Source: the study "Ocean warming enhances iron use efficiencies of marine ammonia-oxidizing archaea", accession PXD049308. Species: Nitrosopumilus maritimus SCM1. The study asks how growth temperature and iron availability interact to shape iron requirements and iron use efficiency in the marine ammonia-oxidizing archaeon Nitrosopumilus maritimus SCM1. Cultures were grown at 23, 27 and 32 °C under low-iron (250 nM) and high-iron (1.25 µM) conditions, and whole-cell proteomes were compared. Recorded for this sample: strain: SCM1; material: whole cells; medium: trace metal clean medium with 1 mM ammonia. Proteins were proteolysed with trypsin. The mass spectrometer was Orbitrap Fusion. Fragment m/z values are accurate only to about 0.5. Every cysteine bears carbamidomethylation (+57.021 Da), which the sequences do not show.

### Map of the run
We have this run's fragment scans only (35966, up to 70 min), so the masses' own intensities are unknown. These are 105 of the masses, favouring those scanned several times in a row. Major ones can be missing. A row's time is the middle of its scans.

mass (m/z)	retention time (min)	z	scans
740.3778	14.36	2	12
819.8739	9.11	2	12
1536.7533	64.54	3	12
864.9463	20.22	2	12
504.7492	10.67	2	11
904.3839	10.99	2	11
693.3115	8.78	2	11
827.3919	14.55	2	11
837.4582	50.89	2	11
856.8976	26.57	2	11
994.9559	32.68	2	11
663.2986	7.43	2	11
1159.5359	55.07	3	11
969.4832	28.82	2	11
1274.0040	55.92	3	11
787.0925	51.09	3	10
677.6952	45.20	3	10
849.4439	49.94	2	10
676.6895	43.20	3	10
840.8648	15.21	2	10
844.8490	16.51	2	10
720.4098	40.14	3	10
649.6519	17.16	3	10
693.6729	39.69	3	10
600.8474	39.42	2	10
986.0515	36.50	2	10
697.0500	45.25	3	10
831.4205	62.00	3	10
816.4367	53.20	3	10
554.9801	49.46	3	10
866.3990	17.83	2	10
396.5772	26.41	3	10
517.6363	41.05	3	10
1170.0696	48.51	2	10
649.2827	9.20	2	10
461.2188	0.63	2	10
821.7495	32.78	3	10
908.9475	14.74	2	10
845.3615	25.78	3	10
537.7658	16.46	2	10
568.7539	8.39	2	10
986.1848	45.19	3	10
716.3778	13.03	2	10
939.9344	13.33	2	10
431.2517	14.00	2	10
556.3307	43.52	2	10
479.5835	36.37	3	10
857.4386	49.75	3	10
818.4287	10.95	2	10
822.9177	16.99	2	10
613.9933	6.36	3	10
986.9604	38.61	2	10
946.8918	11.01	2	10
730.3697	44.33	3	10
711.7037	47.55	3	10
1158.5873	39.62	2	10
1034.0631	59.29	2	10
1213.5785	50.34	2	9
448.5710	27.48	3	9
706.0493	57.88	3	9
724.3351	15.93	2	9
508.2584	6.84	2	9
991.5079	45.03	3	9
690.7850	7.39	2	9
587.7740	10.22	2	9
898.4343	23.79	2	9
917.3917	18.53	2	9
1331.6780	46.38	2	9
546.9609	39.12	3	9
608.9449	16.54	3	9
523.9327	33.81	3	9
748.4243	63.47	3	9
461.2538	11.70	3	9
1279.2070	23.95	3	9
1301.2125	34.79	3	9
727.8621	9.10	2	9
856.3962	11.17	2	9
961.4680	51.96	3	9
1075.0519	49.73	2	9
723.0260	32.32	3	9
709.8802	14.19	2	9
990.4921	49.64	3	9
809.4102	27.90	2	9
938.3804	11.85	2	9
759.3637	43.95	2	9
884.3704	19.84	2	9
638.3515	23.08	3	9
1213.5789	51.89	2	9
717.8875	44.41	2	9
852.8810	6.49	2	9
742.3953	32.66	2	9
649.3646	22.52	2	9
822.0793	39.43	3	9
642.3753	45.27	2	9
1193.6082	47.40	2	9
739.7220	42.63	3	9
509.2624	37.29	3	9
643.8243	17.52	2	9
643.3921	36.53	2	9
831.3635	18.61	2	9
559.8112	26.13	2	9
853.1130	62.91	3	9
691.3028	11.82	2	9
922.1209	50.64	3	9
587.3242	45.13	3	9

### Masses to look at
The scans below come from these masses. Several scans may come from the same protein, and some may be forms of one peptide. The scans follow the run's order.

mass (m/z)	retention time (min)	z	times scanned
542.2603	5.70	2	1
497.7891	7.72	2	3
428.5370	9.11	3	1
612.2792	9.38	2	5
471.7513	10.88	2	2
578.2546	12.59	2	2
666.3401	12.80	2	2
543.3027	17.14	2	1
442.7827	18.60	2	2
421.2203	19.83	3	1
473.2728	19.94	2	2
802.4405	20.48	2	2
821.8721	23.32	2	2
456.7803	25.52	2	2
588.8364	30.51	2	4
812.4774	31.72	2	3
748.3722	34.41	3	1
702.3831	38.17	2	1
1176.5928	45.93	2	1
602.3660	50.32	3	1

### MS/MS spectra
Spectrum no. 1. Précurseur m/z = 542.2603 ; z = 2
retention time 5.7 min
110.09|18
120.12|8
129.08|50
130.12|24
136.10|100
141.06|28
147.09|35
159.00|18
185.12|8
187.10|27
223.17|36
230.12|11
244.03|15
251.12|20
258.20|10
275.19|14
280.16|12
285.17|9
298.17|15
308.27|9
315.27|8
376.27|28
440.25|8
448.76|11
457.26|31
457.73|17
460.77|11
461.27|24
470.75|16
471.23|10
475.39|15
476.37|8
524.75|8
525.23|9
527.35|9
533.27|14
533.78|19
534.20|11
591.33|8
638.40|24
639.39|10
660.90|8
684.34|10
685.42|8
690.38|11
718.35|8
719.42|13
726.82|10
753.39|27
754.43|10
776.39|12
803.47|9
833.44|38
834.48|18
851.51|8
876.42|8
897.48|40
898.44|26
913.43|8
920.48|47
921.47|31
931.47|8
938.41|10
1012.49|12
Best match: YSNEEWKK [99%]
Protein: Inositol monophosphatase (Nmar_0024, A9A515)
What each peak is: 129.08: y1-H2O, 147.09: y1, 159.00: W immonium, 223.17: a2, 251.12: b2, 258.20: y2-NH3, 275.19: y2, 461.27: y3, 533.27: precursor-H2O(2+), 719.42: y5, 833.44: y6, 834.48: y6 M+1, 920.48: y7, 921.47: y7 M+1

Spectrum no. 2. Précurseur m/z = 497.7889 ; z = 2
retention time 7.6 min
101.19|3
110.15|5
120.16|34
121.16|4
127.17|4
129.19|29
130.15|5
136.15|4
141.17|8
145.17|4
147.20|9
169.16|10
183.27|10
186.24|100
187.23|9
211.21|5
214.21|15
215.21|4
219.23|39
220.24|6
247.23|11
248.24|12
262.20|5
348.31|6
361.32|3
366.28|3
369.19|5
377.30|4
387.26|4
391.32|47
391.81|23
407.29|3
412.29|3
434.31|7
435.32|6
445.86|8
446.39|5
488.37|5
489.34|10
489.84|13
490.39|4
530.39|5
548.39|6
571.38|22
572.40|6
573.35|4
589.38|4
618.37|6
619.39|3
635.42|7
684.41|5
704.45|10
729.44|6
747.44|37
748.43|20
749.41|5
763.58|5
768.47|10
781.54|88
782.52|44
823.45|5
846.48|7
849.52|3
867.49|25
Best match: NVPIHSLSK [99%]
Protein: Glutamyl-tRNA reductase (hemA, A9A333)
What each peak is: 110.15: H immonium, 129.19: y1-H2O, 147.20: y1, 186.24: a2, 214.21: b2, 391.32: y7(2+), 407.29: b4-NH3, 434.31: y4, 571.38: y5, 572.40: y5 M+1, 684.41: y6, 763.58: y7-H2O, 781.54: y7, 782.52: y7 M+1

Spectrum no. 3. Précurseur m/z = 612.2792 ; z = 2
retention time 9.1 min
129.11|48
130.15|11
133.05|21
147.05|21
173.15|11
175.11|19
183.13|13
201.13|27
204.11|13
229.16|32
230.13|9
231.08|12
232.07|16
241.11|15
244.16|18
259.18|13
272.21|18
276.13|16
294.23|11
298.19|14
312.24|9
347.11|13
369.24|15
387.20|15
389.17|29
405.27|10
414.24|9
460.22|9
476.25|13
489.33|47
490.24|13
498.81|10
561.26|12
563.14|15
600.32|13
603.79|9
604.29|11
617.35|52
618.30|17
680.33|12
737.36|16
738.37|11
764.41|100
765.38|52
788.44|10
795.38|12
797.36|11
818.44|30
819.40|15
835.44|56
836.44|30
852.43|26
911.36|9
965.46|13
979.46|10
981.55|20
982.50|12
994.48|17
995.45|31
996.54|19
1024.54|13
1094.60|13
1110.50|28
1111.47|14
Best match: EELDNM(ox)SLEK [99%]
Protein: Small ribosomal subunit protein uS19 (rps19, A9A5J1)
What each peak is: 129.11: y1-H2O, 147.05: y1, 231.08: a2, 241.11: b2-H2O, 259.18: b2, 276.13: y2, 312.24: y5(2+), 369.24: y6(2+), 389.17: y3, 476.25: y4, 737.36: y6, 835.44: b7, 836.44: b7 M+1, 852.43: y7, 965.46: y8, 1094.60: y9

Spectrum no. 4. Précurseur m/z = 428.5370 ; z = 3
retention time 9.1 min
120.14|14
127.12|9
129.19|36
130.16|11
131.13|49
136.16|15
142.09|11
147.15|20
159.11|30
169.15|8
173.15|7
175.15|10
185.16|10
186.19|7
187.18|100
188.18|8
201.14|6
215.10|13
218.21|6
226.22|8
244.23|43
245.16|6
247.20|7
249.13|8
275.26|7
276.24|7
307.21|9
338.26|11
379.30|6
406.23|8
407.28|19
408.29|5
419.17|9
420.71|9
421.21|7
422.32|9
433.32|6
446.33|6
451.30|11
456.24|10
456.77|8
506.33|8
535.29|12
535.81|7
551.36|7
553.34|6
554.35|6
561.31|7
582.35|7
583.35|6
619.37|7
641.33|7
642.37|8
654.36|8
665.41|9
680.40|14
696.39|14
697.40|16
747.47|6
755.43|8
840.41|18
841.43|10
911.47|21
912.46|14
Best match: DVSAACEEFKK [99%]
Protein: Glutamyl-tRNA reductase (hemA, A9A333)
What each peak is: 120.14: F immonium, 129.19: y1-H2O, 147.15: y1, 187.18: a2, 215.10: b2, 275.26: y2, 276.24: y4(2+), 420.71: y6(2+), 422.32: y3, 456.24: y7(2+), 535.29: y9(2+), 551.36: y4, 680.40: y5, 840.41: y6, 841.43: y6 M+1, 911.47: y7, 912.46: y7 M+1

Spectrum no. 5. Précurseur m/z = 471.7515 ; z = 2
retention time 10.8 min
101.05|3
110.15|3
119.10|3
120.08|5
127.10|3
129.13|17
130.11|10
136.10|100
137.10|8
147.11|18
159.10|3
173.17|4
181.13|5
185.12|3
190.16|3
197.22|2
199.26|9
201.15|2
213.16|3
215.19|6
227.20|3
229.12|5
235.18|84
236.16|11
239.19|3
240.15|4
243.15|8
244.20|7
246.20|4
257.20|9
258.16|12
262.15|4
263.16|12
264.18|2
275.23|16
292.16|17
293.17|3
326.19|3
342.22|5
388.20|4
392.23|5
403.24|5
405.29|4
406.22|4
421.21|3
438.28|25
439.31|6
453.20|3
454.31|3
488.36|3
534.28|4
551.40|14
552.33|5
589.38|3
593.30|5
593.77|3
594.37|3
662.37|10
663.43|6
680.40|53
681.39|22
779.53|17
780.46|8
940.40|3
Best match: YVEIYQK [99%]
Protein: Glycosyl transferase group 1 (Nmar_0116, A9A155)
What each peak is: 129.13: y1-H2O, 147.11: y1, 235.18: a2, 257.20: y2-H2O, 258.16: y2-NH3, 263.16: b2, 275.23: y2, 392.23: b3, 421.21: y3-NH3, 438.28: y3, 439.31: y3 M+1, 534.28: y4-NH3, 551.40: y4, 552.33: y4 M+1, 662.37: y5-H2O, 680.40: y5, 681.39: y5 M+1, 779.53: y6, 780.46: y6 M+1

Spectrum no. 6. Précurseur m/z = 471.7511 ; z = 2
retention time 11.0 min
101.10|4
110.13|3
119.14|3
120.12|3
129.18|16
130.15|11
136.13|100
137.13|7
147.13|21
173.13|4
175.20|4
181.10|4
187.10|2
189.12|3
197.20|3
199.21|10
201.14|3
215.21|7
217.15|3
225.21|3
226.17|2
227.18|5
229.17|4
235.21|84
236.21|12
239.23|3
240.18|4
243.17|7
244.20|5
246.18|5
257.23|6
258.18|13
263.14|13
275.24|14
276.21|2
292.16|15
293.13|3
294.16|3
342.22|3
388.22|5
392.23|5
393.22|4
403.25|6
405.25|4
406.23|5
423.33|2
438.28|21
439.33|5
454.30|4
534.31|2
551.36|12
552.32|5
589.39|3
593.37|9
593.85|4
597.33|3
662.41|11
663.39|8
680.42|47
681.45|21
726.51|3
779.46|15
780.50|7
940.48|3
Same precursor as scan 5 and at about the same time. Shared peaks include scan 5's b2, b3, y1, y2, y3, y4, y5 and y6.
Best match: YVEIYQK [99%]
Protein: Glycosyl transferase group 1 (Nmar_0116, A9A155)
What each peak is: 129.18: y1-H2O, 147.13: y1, 235.21: a2, 257.23: y2-H2O, 258.18: y2-NH3, 263.14: b2, 275.24: y2, 392.23: b3, 438.28: y3, 439.33: y3 M+1, 534.31: y4-NH3, 551.36: y4, 552.32: y4 M+1, 662.41: y5-H2O, 680.42: y5, 681.45: y5 M+1, 779.46: y6, 780.50: y6 M+1

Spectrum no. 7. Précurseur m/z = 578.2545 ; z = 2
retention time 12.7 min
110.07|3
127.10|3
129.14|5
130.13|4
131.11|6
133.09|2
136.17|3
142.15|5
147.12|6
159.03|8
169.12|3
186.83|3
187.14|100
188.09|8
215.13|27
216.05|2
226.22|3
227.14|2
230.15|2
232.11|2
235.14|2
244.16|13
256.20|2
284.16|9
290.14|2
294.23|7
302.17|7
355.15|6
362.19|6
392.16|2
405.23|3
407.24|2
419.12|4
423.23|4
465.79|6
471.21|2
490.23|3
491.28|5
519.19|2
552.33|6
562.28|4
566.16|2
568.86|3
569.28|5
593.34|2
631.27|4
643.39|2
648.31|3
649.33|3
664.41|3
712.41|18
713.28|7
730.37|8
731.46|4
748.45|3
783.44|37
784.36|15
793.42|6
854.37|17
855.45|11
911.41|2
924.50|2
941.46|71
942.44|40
Compared with scan 4, the neutral mass is about 128.09 Da lighter. Recurring here: that scan's b2 and y1. Moved by the same mass: scan 4's y3 to 294.23 (y2 here), y4 to 423.23 (y3 here), y5 to 552.33 (y4 here), y6 to 712.41 (y5 here), y7 to 783.44 (y6 here).
Best match: DVSAACEEFK [99%]
Protein: Glutamyl-tRNA reductase (hemA, A9A333)
What each peak is: 129.14: y1-H2O, 147.12: y1, 187.14: a2, 215.13: b2, 284.16: b3-H2O, 294.23: y2, 302.17: b3, 355.15: b4-H2O, 405.23: y3-H2O, 423.23: y3, 552.33: y4, 712.41: y5, 713.28: y5 M+1, 783.44: y6, 784.36: y6 M+1, 854.37: y7, 855.45: y7 M+1, 924.50: y8-NH3, 941.46: y8, 942.44: y8 M+1

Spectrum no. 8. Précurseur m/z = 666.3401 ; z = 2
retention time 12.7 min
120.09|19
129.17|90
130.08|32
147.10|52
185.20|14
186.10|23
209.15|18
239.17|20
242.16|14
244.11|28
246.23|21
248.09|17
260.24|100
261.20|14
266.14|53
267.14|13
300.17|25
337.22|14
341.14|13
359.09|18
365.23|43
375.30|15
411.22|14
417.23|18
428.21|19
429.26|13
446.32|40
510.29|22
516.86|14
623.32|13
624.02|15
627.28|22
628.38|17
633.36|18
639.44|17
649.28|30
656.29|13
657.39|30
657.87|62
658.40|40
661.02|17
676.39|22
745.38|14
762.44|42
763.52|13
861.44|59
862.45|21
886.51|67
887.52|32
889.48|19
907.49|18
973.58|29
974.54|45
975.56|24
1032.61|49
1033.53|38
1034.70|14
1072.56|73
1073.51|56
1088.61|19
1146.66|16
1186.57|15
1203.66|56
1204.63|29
Best match: KDDSPITEADLK [99%]
Protein: Inositol monophosphatase (Nmar_0024, A9A515)
What each peak is: 129.17: y1-H2O, 147.10: y1, 242.16: y2-H2O, 244.11: b2, 260.24: y2, 341.14: b3-H2O, 359.09: b3, 375.30: y3, 428.21: b4-H2O, 446.32: y4, 639.44: b6-NH3, 656.29: b6, 657.39: precursor-H2O(2+), 676.39: y6, 886.51: y8, 887.52: y8 M+1, 973.58: y9, 1072.56: b10, 1073.51: b10 M+1, 1088.61: y10, 1186.57: y11-NH3, 1203.66: y11, 1204.63: y11 M+1

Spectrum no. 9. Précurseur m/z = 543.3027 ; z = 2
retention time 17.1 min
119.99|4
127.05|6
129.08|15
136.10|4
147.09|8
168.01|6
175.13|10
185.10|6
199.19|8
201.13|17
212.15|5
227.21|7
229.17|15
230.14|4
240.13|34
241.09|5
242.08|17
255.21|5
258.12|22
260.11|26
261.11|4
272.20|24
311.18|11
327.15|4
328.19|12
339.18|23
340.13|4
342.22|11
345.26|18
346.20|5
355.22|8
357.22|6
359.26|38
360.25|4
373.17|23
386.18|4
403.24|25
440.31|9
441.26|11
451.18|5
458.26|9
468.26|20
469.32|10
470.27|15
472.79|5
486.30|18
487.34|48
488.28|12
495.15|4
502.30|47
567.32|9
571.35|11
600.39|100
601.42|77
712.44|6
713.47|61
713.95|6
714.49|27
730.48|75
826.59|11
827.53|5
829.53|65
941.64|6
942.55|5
Best match: GSDLLIQPSR [98%]
Protein: Glycosyl transferase group 1 (Nmar_0116, A9A155)
What each peak is: 127.05: b2-H2O, 175.13: y1, 242.08: b3-H2O, 260.11: b3, 342.22: y3-NH3, 345.26: a4, 355.22: b4-H2O, 357.22: y6(2+), 359.26: y3, 360.25: y3 M+1, 373.17: b4, 458.26: a5, 468.26: b5-H2O, 470.27: y4-NH3, 486.30: b5, 487.34: y4, 488.28: y4 M+1, 571.35: a6, 600.39: y5, 713.47: y6, 826.59: y7, 827.53: y7 M+1, 941.64: y8

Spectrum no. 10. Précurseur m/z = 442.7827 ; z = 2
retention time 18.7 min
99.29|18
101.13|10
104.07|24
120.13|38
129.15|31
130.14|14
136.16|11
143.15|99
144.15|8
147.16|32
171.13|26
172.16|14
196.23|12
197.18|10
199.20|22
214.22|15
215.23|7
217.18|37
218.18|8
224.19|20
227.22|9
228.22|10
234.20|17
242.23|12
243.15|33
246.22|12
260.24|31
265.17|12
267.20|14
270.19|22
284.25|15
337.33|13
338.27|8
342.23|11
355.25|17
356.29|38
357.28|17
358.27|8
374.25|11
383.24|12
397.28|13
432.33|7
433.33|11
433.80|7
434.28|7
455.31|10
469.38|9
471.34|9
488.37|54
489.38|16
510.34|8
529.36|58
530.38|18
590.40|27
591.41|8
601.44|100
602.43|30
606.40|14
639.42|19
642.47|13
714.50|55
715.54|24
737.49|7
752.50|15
Best match: GLILNQVK [99%]
Protein: Glutamyl-tRNA reductase (hemA, A9A333)
What each peak is: 129.15: y1-H2O, 143.15: a2, 147.16: y1, 171.13: b2, 228.22: y2-H2O, 246.22: y2, 284.25: b3, 356.29: y3-H2O, 374.25: y3, 397.28: b4, 433.80: precursor-H2O(2+), 471.34: y4-NH3, 488.37: y4, 489.38: y4 M+1, 601.44: y5, 602.43: y5 M+1, 639.42: b6, 714.50: y6, 715.54: y6 M+1

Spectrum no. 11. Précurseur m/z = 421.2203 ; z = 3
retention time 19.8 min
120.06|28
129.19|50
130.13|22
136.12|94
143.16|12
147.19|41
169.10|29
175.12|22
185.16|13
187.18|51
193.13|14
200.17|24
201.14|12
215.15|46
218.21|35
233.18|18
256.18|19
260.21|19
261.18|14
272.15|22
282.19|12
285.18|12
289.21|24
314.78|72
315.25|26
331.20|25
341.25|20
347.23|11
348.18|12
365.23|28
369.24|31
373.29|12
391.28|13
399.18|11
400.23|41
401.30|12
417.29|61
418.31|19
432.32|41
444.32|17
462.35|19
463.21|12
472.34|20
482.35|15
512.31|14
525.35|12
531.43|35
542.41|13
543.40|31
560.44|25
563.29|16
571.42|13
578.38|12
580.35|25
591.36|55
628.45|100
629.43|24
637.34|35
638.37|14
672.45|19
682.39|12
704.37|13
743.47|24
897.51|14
Best match: NIHFLGYQNR [99%]
Protein: Glycosyl transferase group 1 (Nmar_0116, A9A155)
What each peak is: 120.06: F immonium, 136.12: Y immonium, 175.12: y1, 200.17: a2, 272.15: y2-NH3, 289.21: y2, 347.23: b3-H2O, 348.18: b3-NH3, 365.23: b3, 400.23: y3-NH3, 401.30: y3-NH3 M+1, 417.29: y3, 418.31: y3 M+1, 512.31: b4, 563.29: y4-NH3, 580.35: y4, 637.34: y5, 638.37: y5 M+1, 682.39: b6, 897.51: y7

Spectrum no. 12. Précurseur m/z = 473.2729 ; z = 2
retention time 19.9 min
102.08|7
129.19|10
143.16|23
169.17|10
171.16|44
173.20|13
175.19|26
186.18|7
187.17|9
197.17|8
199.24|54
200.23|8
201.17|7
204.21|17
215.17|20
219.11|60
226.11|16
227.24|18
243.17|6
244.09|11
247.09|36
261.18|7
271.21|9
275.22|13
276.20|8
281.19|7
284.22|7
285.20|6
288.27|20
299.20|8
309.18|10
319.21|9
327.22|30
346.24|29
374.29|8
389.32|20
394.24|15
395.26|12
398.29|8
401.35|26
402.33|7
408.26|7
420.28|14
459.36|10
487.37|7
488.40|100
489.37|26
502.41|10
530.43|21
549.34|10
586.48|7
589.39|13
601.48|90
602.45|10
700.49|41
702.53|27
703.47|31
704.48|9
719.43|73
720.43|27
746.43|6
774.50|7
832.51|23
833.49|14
Best match: ENTLSIIR [99%]
Protein: Glycosyl transferase group 1 (Nmar_0116, A9A155)
What each peak is: 102.08: a1, 175.19: y1, 226.11: b2-H2O, 244.09: b2, 271.21: y2-NH3, 288.27: y2, 327.22: b3-H2O, 401.35: y3, 402.33: y3 M+1, 488.40: y4, 489.37: y4 M+1, 601.48: y5, 602.45: y5 M+1, 702.53: y6

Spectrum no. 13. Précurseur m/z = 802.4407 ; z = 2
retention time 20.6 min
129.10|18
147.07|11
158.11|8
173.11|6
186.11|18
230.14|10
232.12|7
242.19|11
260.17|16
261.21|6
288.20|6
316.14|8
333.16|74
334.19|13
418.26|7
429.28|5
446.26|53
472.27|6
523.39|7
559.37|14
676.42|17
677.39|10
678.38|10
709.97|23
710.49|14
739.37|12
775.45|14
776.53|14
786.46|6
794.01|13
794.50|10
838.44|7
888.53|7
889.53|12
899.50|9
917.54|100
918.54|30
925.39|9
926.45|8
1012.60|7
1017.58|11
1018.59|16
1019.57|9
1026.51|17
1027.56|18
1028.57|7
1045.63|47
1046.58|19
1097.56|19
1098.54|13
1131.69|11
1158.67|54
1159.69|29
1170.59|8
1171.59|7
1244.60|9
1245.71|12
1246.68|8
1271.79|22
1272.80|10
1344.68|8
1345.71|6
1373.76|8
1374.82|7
Best match: NAFIIKPENSTELK [99%]
Protein: Glycosyl transferase group 1 (Nmar_0116, A9A155)
What each peak is: 129.10: y1-H2O, 147.07: y1, 158.11: a2, 186.11: b2, 242.19: y2-H2O, 260.17: y2, 316.14: b3-NH3, 333.16: b3, 418.26: a4, 429.28: b4-NH3, 446.26: b4, 472.27: y4-H2O, 523.39: y9(2+), 559.37: b5, 709.97: y12(2+), 899.50: y8-H2O, 917.54: y8, 918.54: y8 M+1, 1027.56: b9, 1045.63: y9, 1046.58: y9 M+1, 1097.56: b10-NH3, 1098.54: b10-NH3 M+1, 1158.67: y10, 1159.69: y10 M+1, 1271.79: y11, 1272.80: y11 M+1, 1344.68: b12, 1345.71: b12 M+1

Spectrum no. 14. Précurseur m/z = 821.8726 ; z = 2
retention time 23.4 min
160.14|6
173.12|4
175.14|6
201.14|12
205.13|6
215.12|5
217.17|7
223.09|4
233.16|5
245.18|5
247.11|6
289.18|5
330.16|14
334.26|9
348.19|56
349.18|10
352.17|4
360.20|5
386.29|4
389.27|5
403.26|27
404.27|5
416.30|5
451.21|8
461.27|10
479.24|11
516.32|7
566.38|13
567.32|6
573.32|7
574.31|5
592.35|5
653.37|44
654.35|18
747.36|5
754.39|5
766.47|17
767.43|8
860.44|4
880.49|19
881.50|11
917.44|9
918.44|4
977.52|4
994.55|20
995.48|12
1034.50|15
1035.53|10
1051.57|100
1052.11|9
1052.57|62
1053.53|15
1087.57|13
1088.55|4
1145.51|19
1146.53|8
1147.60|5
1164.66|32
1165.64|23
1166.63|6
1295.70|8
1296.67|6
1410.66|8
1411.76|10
Best match: MTDMLGNNISYNNR [99%]
Protein: Inositol monophosphatase (Nmar_0024, A9A515)
What each peak is: 175.14: y1, 205.13: a2, 215.12: b2-H2O, 233.16: b2, 289.18: y2, 330.16: b3-H2O, 348.19: b3, 386.29: y3-NH3, 403.26: y3, 404.27: y3 M+1, 451.21: a4, 461.27: b4-H2O, 479.24: b4, 566.38: y4, 567.32: y4 M+1, 592.35: b5, 653.37: y5, 654.35: y5 M+1, 766.47: y6, 767.43: y6 M+1, 860.44: b8-NH3, 880.49: y7, 881.50: y7 M+1, 977.52: y8-NH3, 994.55: y8, 995.48: y8 M+1, 1034.50: y9-NH3, 1035.53: y9-NH3 M+1, 1051.57: y9, 1164.66: y10, 1165.64: y10 M+1, 1295.70: y11, 1296.67: y11 M+1, 1410.66: y12

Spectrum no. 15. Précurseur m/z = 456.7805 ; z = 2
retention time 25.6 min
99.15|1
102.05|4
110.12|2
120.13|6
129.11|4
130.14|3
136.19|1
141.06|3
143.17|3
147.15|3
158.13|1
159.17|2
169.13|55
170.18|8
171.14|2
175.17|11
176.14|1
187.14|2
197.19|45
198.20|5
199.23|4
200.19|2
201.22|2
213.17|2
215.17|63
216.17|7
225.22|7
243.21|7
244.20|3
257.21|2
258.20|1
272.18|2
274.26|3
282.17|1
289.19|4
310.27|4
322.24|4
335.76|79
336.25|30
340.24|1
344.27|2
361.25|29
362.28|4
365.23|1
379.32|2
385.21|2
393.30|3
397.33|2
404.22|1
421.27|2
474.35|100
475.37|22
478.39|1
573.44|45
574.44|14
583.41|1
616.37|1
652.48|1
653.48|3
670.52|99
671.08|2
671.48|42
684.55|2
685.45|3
Best match: ELPVLSVR [99%]
Protein: Glutamyl-tRNA reductase (hemA, A9A333)
What each peak is: 102.05: a1, 175.17: y1, 215.17: a2, 225.22: b2-H2O, 243.21: b2, 257.21: y2-NH3, 274.26: y2, 322.24: b3-H2O, 335.76: y6(2+), 344.27: y3-NH3, 361.25: y3, 362.28: y3 M+1, 474.35: y4, 475.37: y4 M+1, 573.44: y5, 574.44: y5 M+1, 653.48: y6-NH3, 670.52: y6

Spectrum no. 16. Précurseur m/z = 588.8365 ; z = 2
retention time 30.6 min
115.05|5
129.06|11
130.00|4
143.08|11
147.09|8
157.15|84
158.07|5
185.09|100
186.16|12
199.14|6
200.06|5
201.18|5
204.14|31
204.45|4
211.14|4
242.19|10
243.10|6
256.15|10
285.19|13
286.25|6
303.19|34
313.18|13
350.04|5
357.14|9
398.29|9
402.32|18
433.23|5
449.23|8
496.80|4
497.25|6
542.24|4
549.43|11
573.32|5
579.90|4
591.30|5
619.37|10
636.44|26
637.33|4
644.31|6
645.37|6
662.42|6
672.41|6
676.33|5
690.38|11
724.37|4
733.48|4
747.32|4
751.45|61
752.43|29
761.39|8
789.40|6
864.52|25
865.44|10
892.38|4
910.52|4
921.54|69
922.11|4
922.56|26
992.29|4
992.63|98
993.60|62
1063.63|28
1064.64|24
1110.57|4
Best match: LAAGLDSFVVGK [99%]
Protein: Glutamyl-tRNA reductase (hemA, A9A333)
What each peak is: 129.06: y1-H2O, 147.09: y1, 157.15: a2, 185.09: b2, 204.14: y2, 256.15: b3, 285.19: a4 or y3-H2O, 303.19: y3, 313.18: b4, 398.29: a5, 402.32: y4, 496.80: y10(2+), 549.43: y5, 579.90: precursor-H2O(2+), 619.37: y6-NH3, 636.44: y6, 637.33: y6 M+1, 733.48: y7-H2O, 751.45: y7, 752.43: y7 M+1, 864.52: y8, 865.44: y8 M+1, 921.54: y9, 992.63: y10, 993.60: y10 M+1, 1063.63: y11

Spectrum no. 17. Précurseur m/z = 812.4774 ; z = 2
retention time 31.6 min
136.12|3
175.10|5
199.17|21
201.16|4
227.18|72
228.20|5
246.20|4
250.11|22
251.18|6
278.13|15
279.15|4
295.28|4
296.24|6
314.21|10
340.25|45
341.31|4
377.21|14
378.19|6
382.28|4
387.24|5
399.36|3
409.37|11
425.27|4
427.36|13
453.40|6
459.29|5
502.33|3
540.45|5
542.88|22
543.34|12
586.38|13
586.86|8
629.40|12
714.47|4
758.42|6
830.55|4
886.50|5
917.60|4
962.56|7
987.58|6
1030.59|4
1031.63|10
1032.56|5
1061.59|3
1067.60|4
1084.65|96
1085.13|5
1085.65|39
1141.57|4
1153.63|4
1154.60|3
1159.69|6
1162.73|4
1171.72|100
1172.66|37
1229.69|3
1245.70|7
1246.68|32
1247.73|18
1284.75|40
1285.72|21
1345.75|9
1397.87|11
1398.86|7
Best match: ILIISPTQEGIGGVAR [99%]
Protein: Glycosyl transferase group 1 (Nmar_0116, A9A155)
What each peak is: 175.10: y1, 199.17: a2, 227.18: b2, 246.20: y2, 340.25: b3, 453.40: b4, 459.29: y5, 540.45: b5, 542.88: y11(2+), 586.38: y12(2+), 629.40: y7, 758.42: y8, 886.50: y9, 987.58: y10, 1067.60: y11-NH3, 1084.65: y11, 1153.63: y12-H2O, 1171.72: y12, 1172.66: y12 M+1, 1284.75: y13, 1285.72: y13 M+1, 1397.87: y14, 1398.86: y14 M+1

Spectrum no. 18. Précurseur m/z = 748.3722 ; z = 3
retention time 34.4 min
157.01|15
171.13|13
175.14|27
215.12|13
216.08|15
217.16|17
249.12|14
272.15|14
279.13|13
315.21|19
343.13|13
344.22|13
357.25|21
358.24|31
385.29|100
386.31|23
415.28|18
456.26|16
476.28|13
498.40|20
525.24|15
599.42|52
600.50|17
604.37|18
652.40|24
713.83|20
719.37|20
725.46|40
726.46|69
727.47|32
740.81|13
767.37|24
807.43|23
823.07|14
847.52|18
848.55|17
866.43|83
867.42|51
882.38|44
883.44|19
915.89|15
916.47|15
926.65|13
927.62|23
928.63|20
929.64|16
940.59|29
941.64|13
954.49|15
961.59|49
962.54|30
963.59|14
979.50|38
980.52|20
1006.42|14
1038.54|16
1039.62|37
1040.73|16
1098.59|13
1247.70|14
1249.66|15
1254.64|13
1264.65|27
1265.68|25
Best match: NDGHEVDVISSENTFTIPIR [99%]
Protein: Glycosyl transferase group 1 (Nmar_0116, A9A155)
What each peak is: 175.14: y1, 385.29: y3, 386.31: y3 M+1, 498.40: y4, 599.42: y5, 600.50: y5 M+1, 652.40: b6, 767.37: b7, 823.07: b15(2+), 847.52: y7, 866.43: b8, 867.42: b8 M+1, 961.59: y8, 962.54: y8 M+1, 979.50: b9, 980.52: b9 M+1, 1247.70: y11-NH3, 1264.65: y11, 1265.68: y11 M+1

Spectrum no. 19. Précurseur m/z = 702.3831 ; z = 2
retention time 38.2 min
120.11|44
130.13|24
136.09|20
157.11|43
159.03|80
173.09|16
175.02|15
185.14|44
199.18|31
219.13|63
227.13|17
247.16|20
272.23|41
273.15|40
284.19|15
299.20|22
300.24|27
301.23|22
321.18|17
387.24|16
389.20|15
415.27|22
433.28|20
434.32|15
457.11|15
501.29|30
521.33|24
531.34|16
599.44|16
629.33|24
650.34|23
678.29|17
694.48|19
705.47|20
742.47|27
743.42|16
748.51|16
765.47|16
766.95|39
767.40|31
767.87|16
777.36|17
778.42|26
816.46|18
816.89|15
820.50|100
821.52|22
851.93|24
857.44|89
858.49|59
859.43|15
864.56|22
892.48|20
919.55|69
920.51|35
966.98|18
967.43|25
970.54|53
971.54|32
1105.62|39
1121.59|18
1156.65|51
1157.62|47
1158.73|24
Best match: ALNWVDAITVSSK [99%]
Protein: Glycosyl transferase group 1 (Nmar_0116, A9A155)
What each peak is: 130.13: y1-NH3, 157.11: a2, 159.03: W immonium, 185.14: b2, 299.20: b3, 321.18: y3, 521.33: y5, 705.47: y7, 820.50: y8, 821.52: y8 M+1, 919.55: y9, 920.51: y9 M+1, 967.43: b9-NH3, 1105.62: y10

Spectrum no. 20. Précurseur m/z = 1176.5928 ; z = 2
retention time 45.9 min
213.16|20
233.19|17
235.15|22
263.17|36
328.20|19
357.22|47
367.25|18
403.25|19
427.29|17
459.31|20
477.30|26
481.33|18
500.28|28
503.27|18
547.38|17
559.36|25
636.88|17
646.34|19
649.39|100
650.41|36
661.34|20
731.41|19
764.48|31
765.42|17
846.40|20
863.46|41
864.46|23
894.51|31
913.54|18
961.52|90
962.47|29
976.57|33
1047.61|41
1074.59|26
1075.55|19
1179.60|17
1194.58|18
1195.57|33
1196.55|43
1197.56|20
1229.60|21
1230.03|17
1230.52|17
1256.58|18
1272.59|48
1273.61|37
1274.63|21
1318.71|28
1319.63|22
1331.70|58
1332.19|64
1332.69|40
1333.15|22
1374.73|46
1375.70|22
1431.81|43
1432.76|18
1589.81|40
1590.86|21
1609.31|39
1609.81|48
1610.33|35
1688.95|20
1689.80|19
Best match: ATGFSTVVGGTPVDFNDALAGLDK [90%]
Protein: Glutamyl-tRNA reductase (hemA, A9A333)
What each peak is: 503.27: y5, 547.38: b6-H2O, 646.34: b7-H2O, 894.51: y18(2+), 1374.73: y13, 1375.70: y13 M+1, 1589.81: y16, 1590.86: y16 M+1, 1688.95: y17, 1689.80: y17 M+1

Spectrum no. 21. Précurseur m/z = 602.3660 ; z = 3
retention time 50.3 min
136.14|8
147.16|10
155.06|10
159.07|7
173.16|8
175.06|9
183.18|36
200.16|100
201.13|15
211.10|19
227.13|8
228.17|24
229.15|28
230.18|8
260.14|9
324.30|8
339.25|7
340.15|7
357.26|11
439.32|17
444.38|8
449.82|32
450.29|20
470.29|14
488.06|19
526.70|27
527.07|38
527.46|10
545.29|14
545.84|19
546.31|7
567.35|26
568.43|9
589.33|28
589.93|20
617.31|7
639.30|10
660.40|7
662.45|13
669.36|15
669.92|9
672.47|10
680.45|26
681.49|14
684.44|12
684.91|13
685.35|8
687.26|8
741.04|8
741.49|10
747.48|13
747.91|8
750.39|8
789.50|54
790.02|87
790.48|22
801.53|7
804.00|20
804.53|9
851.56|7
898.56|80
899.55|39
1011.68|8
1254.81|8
Best match: NLPILDKIPELDIAIK [99%]
Protein: Inositol monophosphatase (Nmar_0024, A9A515)
What each peak is: 147.16: y1, 200.16: a2, 211.10: b2-NH3, 228.17: b2, 260.14: y2, 444.38: y4, 449.82: y8(2+), 527.07: y14(3+), 567.35: b10(2+), 672.47: y6, 684.44: y12(2+), 741.04: y13(2+), 789.50: y14(2+), 801.53: y7, 898.56: y8, 899.55: y8 M+1, 1011.68: y9, 1254.81: y11

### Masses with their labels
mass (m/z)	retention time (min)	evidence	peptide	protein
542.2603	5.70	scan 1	YSNEEWKK	Inositol monophosphatase (A9A515)
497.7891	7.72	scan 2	NVPIHSLSK	hemA
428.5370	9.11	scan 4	DVSAACEEFKK	hemA
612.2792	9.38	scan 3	EELDNM(ox)SLEK	rps19
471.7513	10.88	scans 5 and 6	YVEIYQK	Glycosyl transferase group 1 (A9A155)
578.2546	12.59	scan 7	DVSAACEEFK	hemA
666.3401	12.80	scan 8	KDDSPITEADLK	Inositol monophosphatase (A9A515)
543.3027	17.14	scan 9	GSDLLIQPSR	Glycosyl transferase group 1 (A9A155)
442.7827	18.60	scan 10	GLILNQVK	hemA
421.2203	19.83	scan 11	NIHFLGYQNR	Glycosyl transferase group 1 (A9A155)
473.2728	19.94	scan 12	ENTLSIIR	Glycosyl transferase group 1 (A9A155)
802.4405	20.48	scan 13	NAFIIKPENSTELK	Glycosyl transferase group 1 (A9A155)
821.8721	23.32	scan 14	MTDMLGNNISYNNR	Inositol monophosphatase (A9A515)
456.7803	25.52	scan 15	ELPVLSVR	hemA
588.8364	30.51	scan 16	LAAGLDSFVVGK	hemA
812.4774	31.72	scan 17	ILIISPTQEGIGGVAR	Glycosyl transferase group 1 (A9A155)
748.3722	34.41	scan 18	NDGHEVDVISSENTFTIPIR	Glycosyl transferase group 1 (A9A155)
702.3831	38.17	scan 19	ALNWVDAITVSSK	Glycosyl transferase group 1 (A9A155)
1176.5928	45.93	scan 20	ATGFSTVVGGTPVDFNDALAGLDK	hemA
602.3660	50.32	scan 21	NLPILDKIPELDIAIK	Inositol monophosphatase (A9A515)

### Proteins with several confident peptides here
- Scans 1, 8, 14 and 21: 4 peptides of Inositol monophosphatase (Nmar_0024, A9A515). These scans cover residues 3-18, 41-52, 141-148 and 231-244 of its 271 residues.
- Scans 2, 4, 7, 10, 15, 16 and 20: 7 peptides of Glutamyl-tRNA reductase (hemA, A9A333). These scans cover residues 17-25, 30-40, 79-86, 122-133, 237-260 and 345-352 of its 358 residues.
- Scans 5, 6, 9, 11, 12, 13, 17, 18 and 19: 8 peptides of Glycosyl transferase group 1 (Nmar_0116, A9A155). These scans cover residues 3-18, 29-48, 121-133, 219-246, 282-295 and 331-337 of its 341 residues.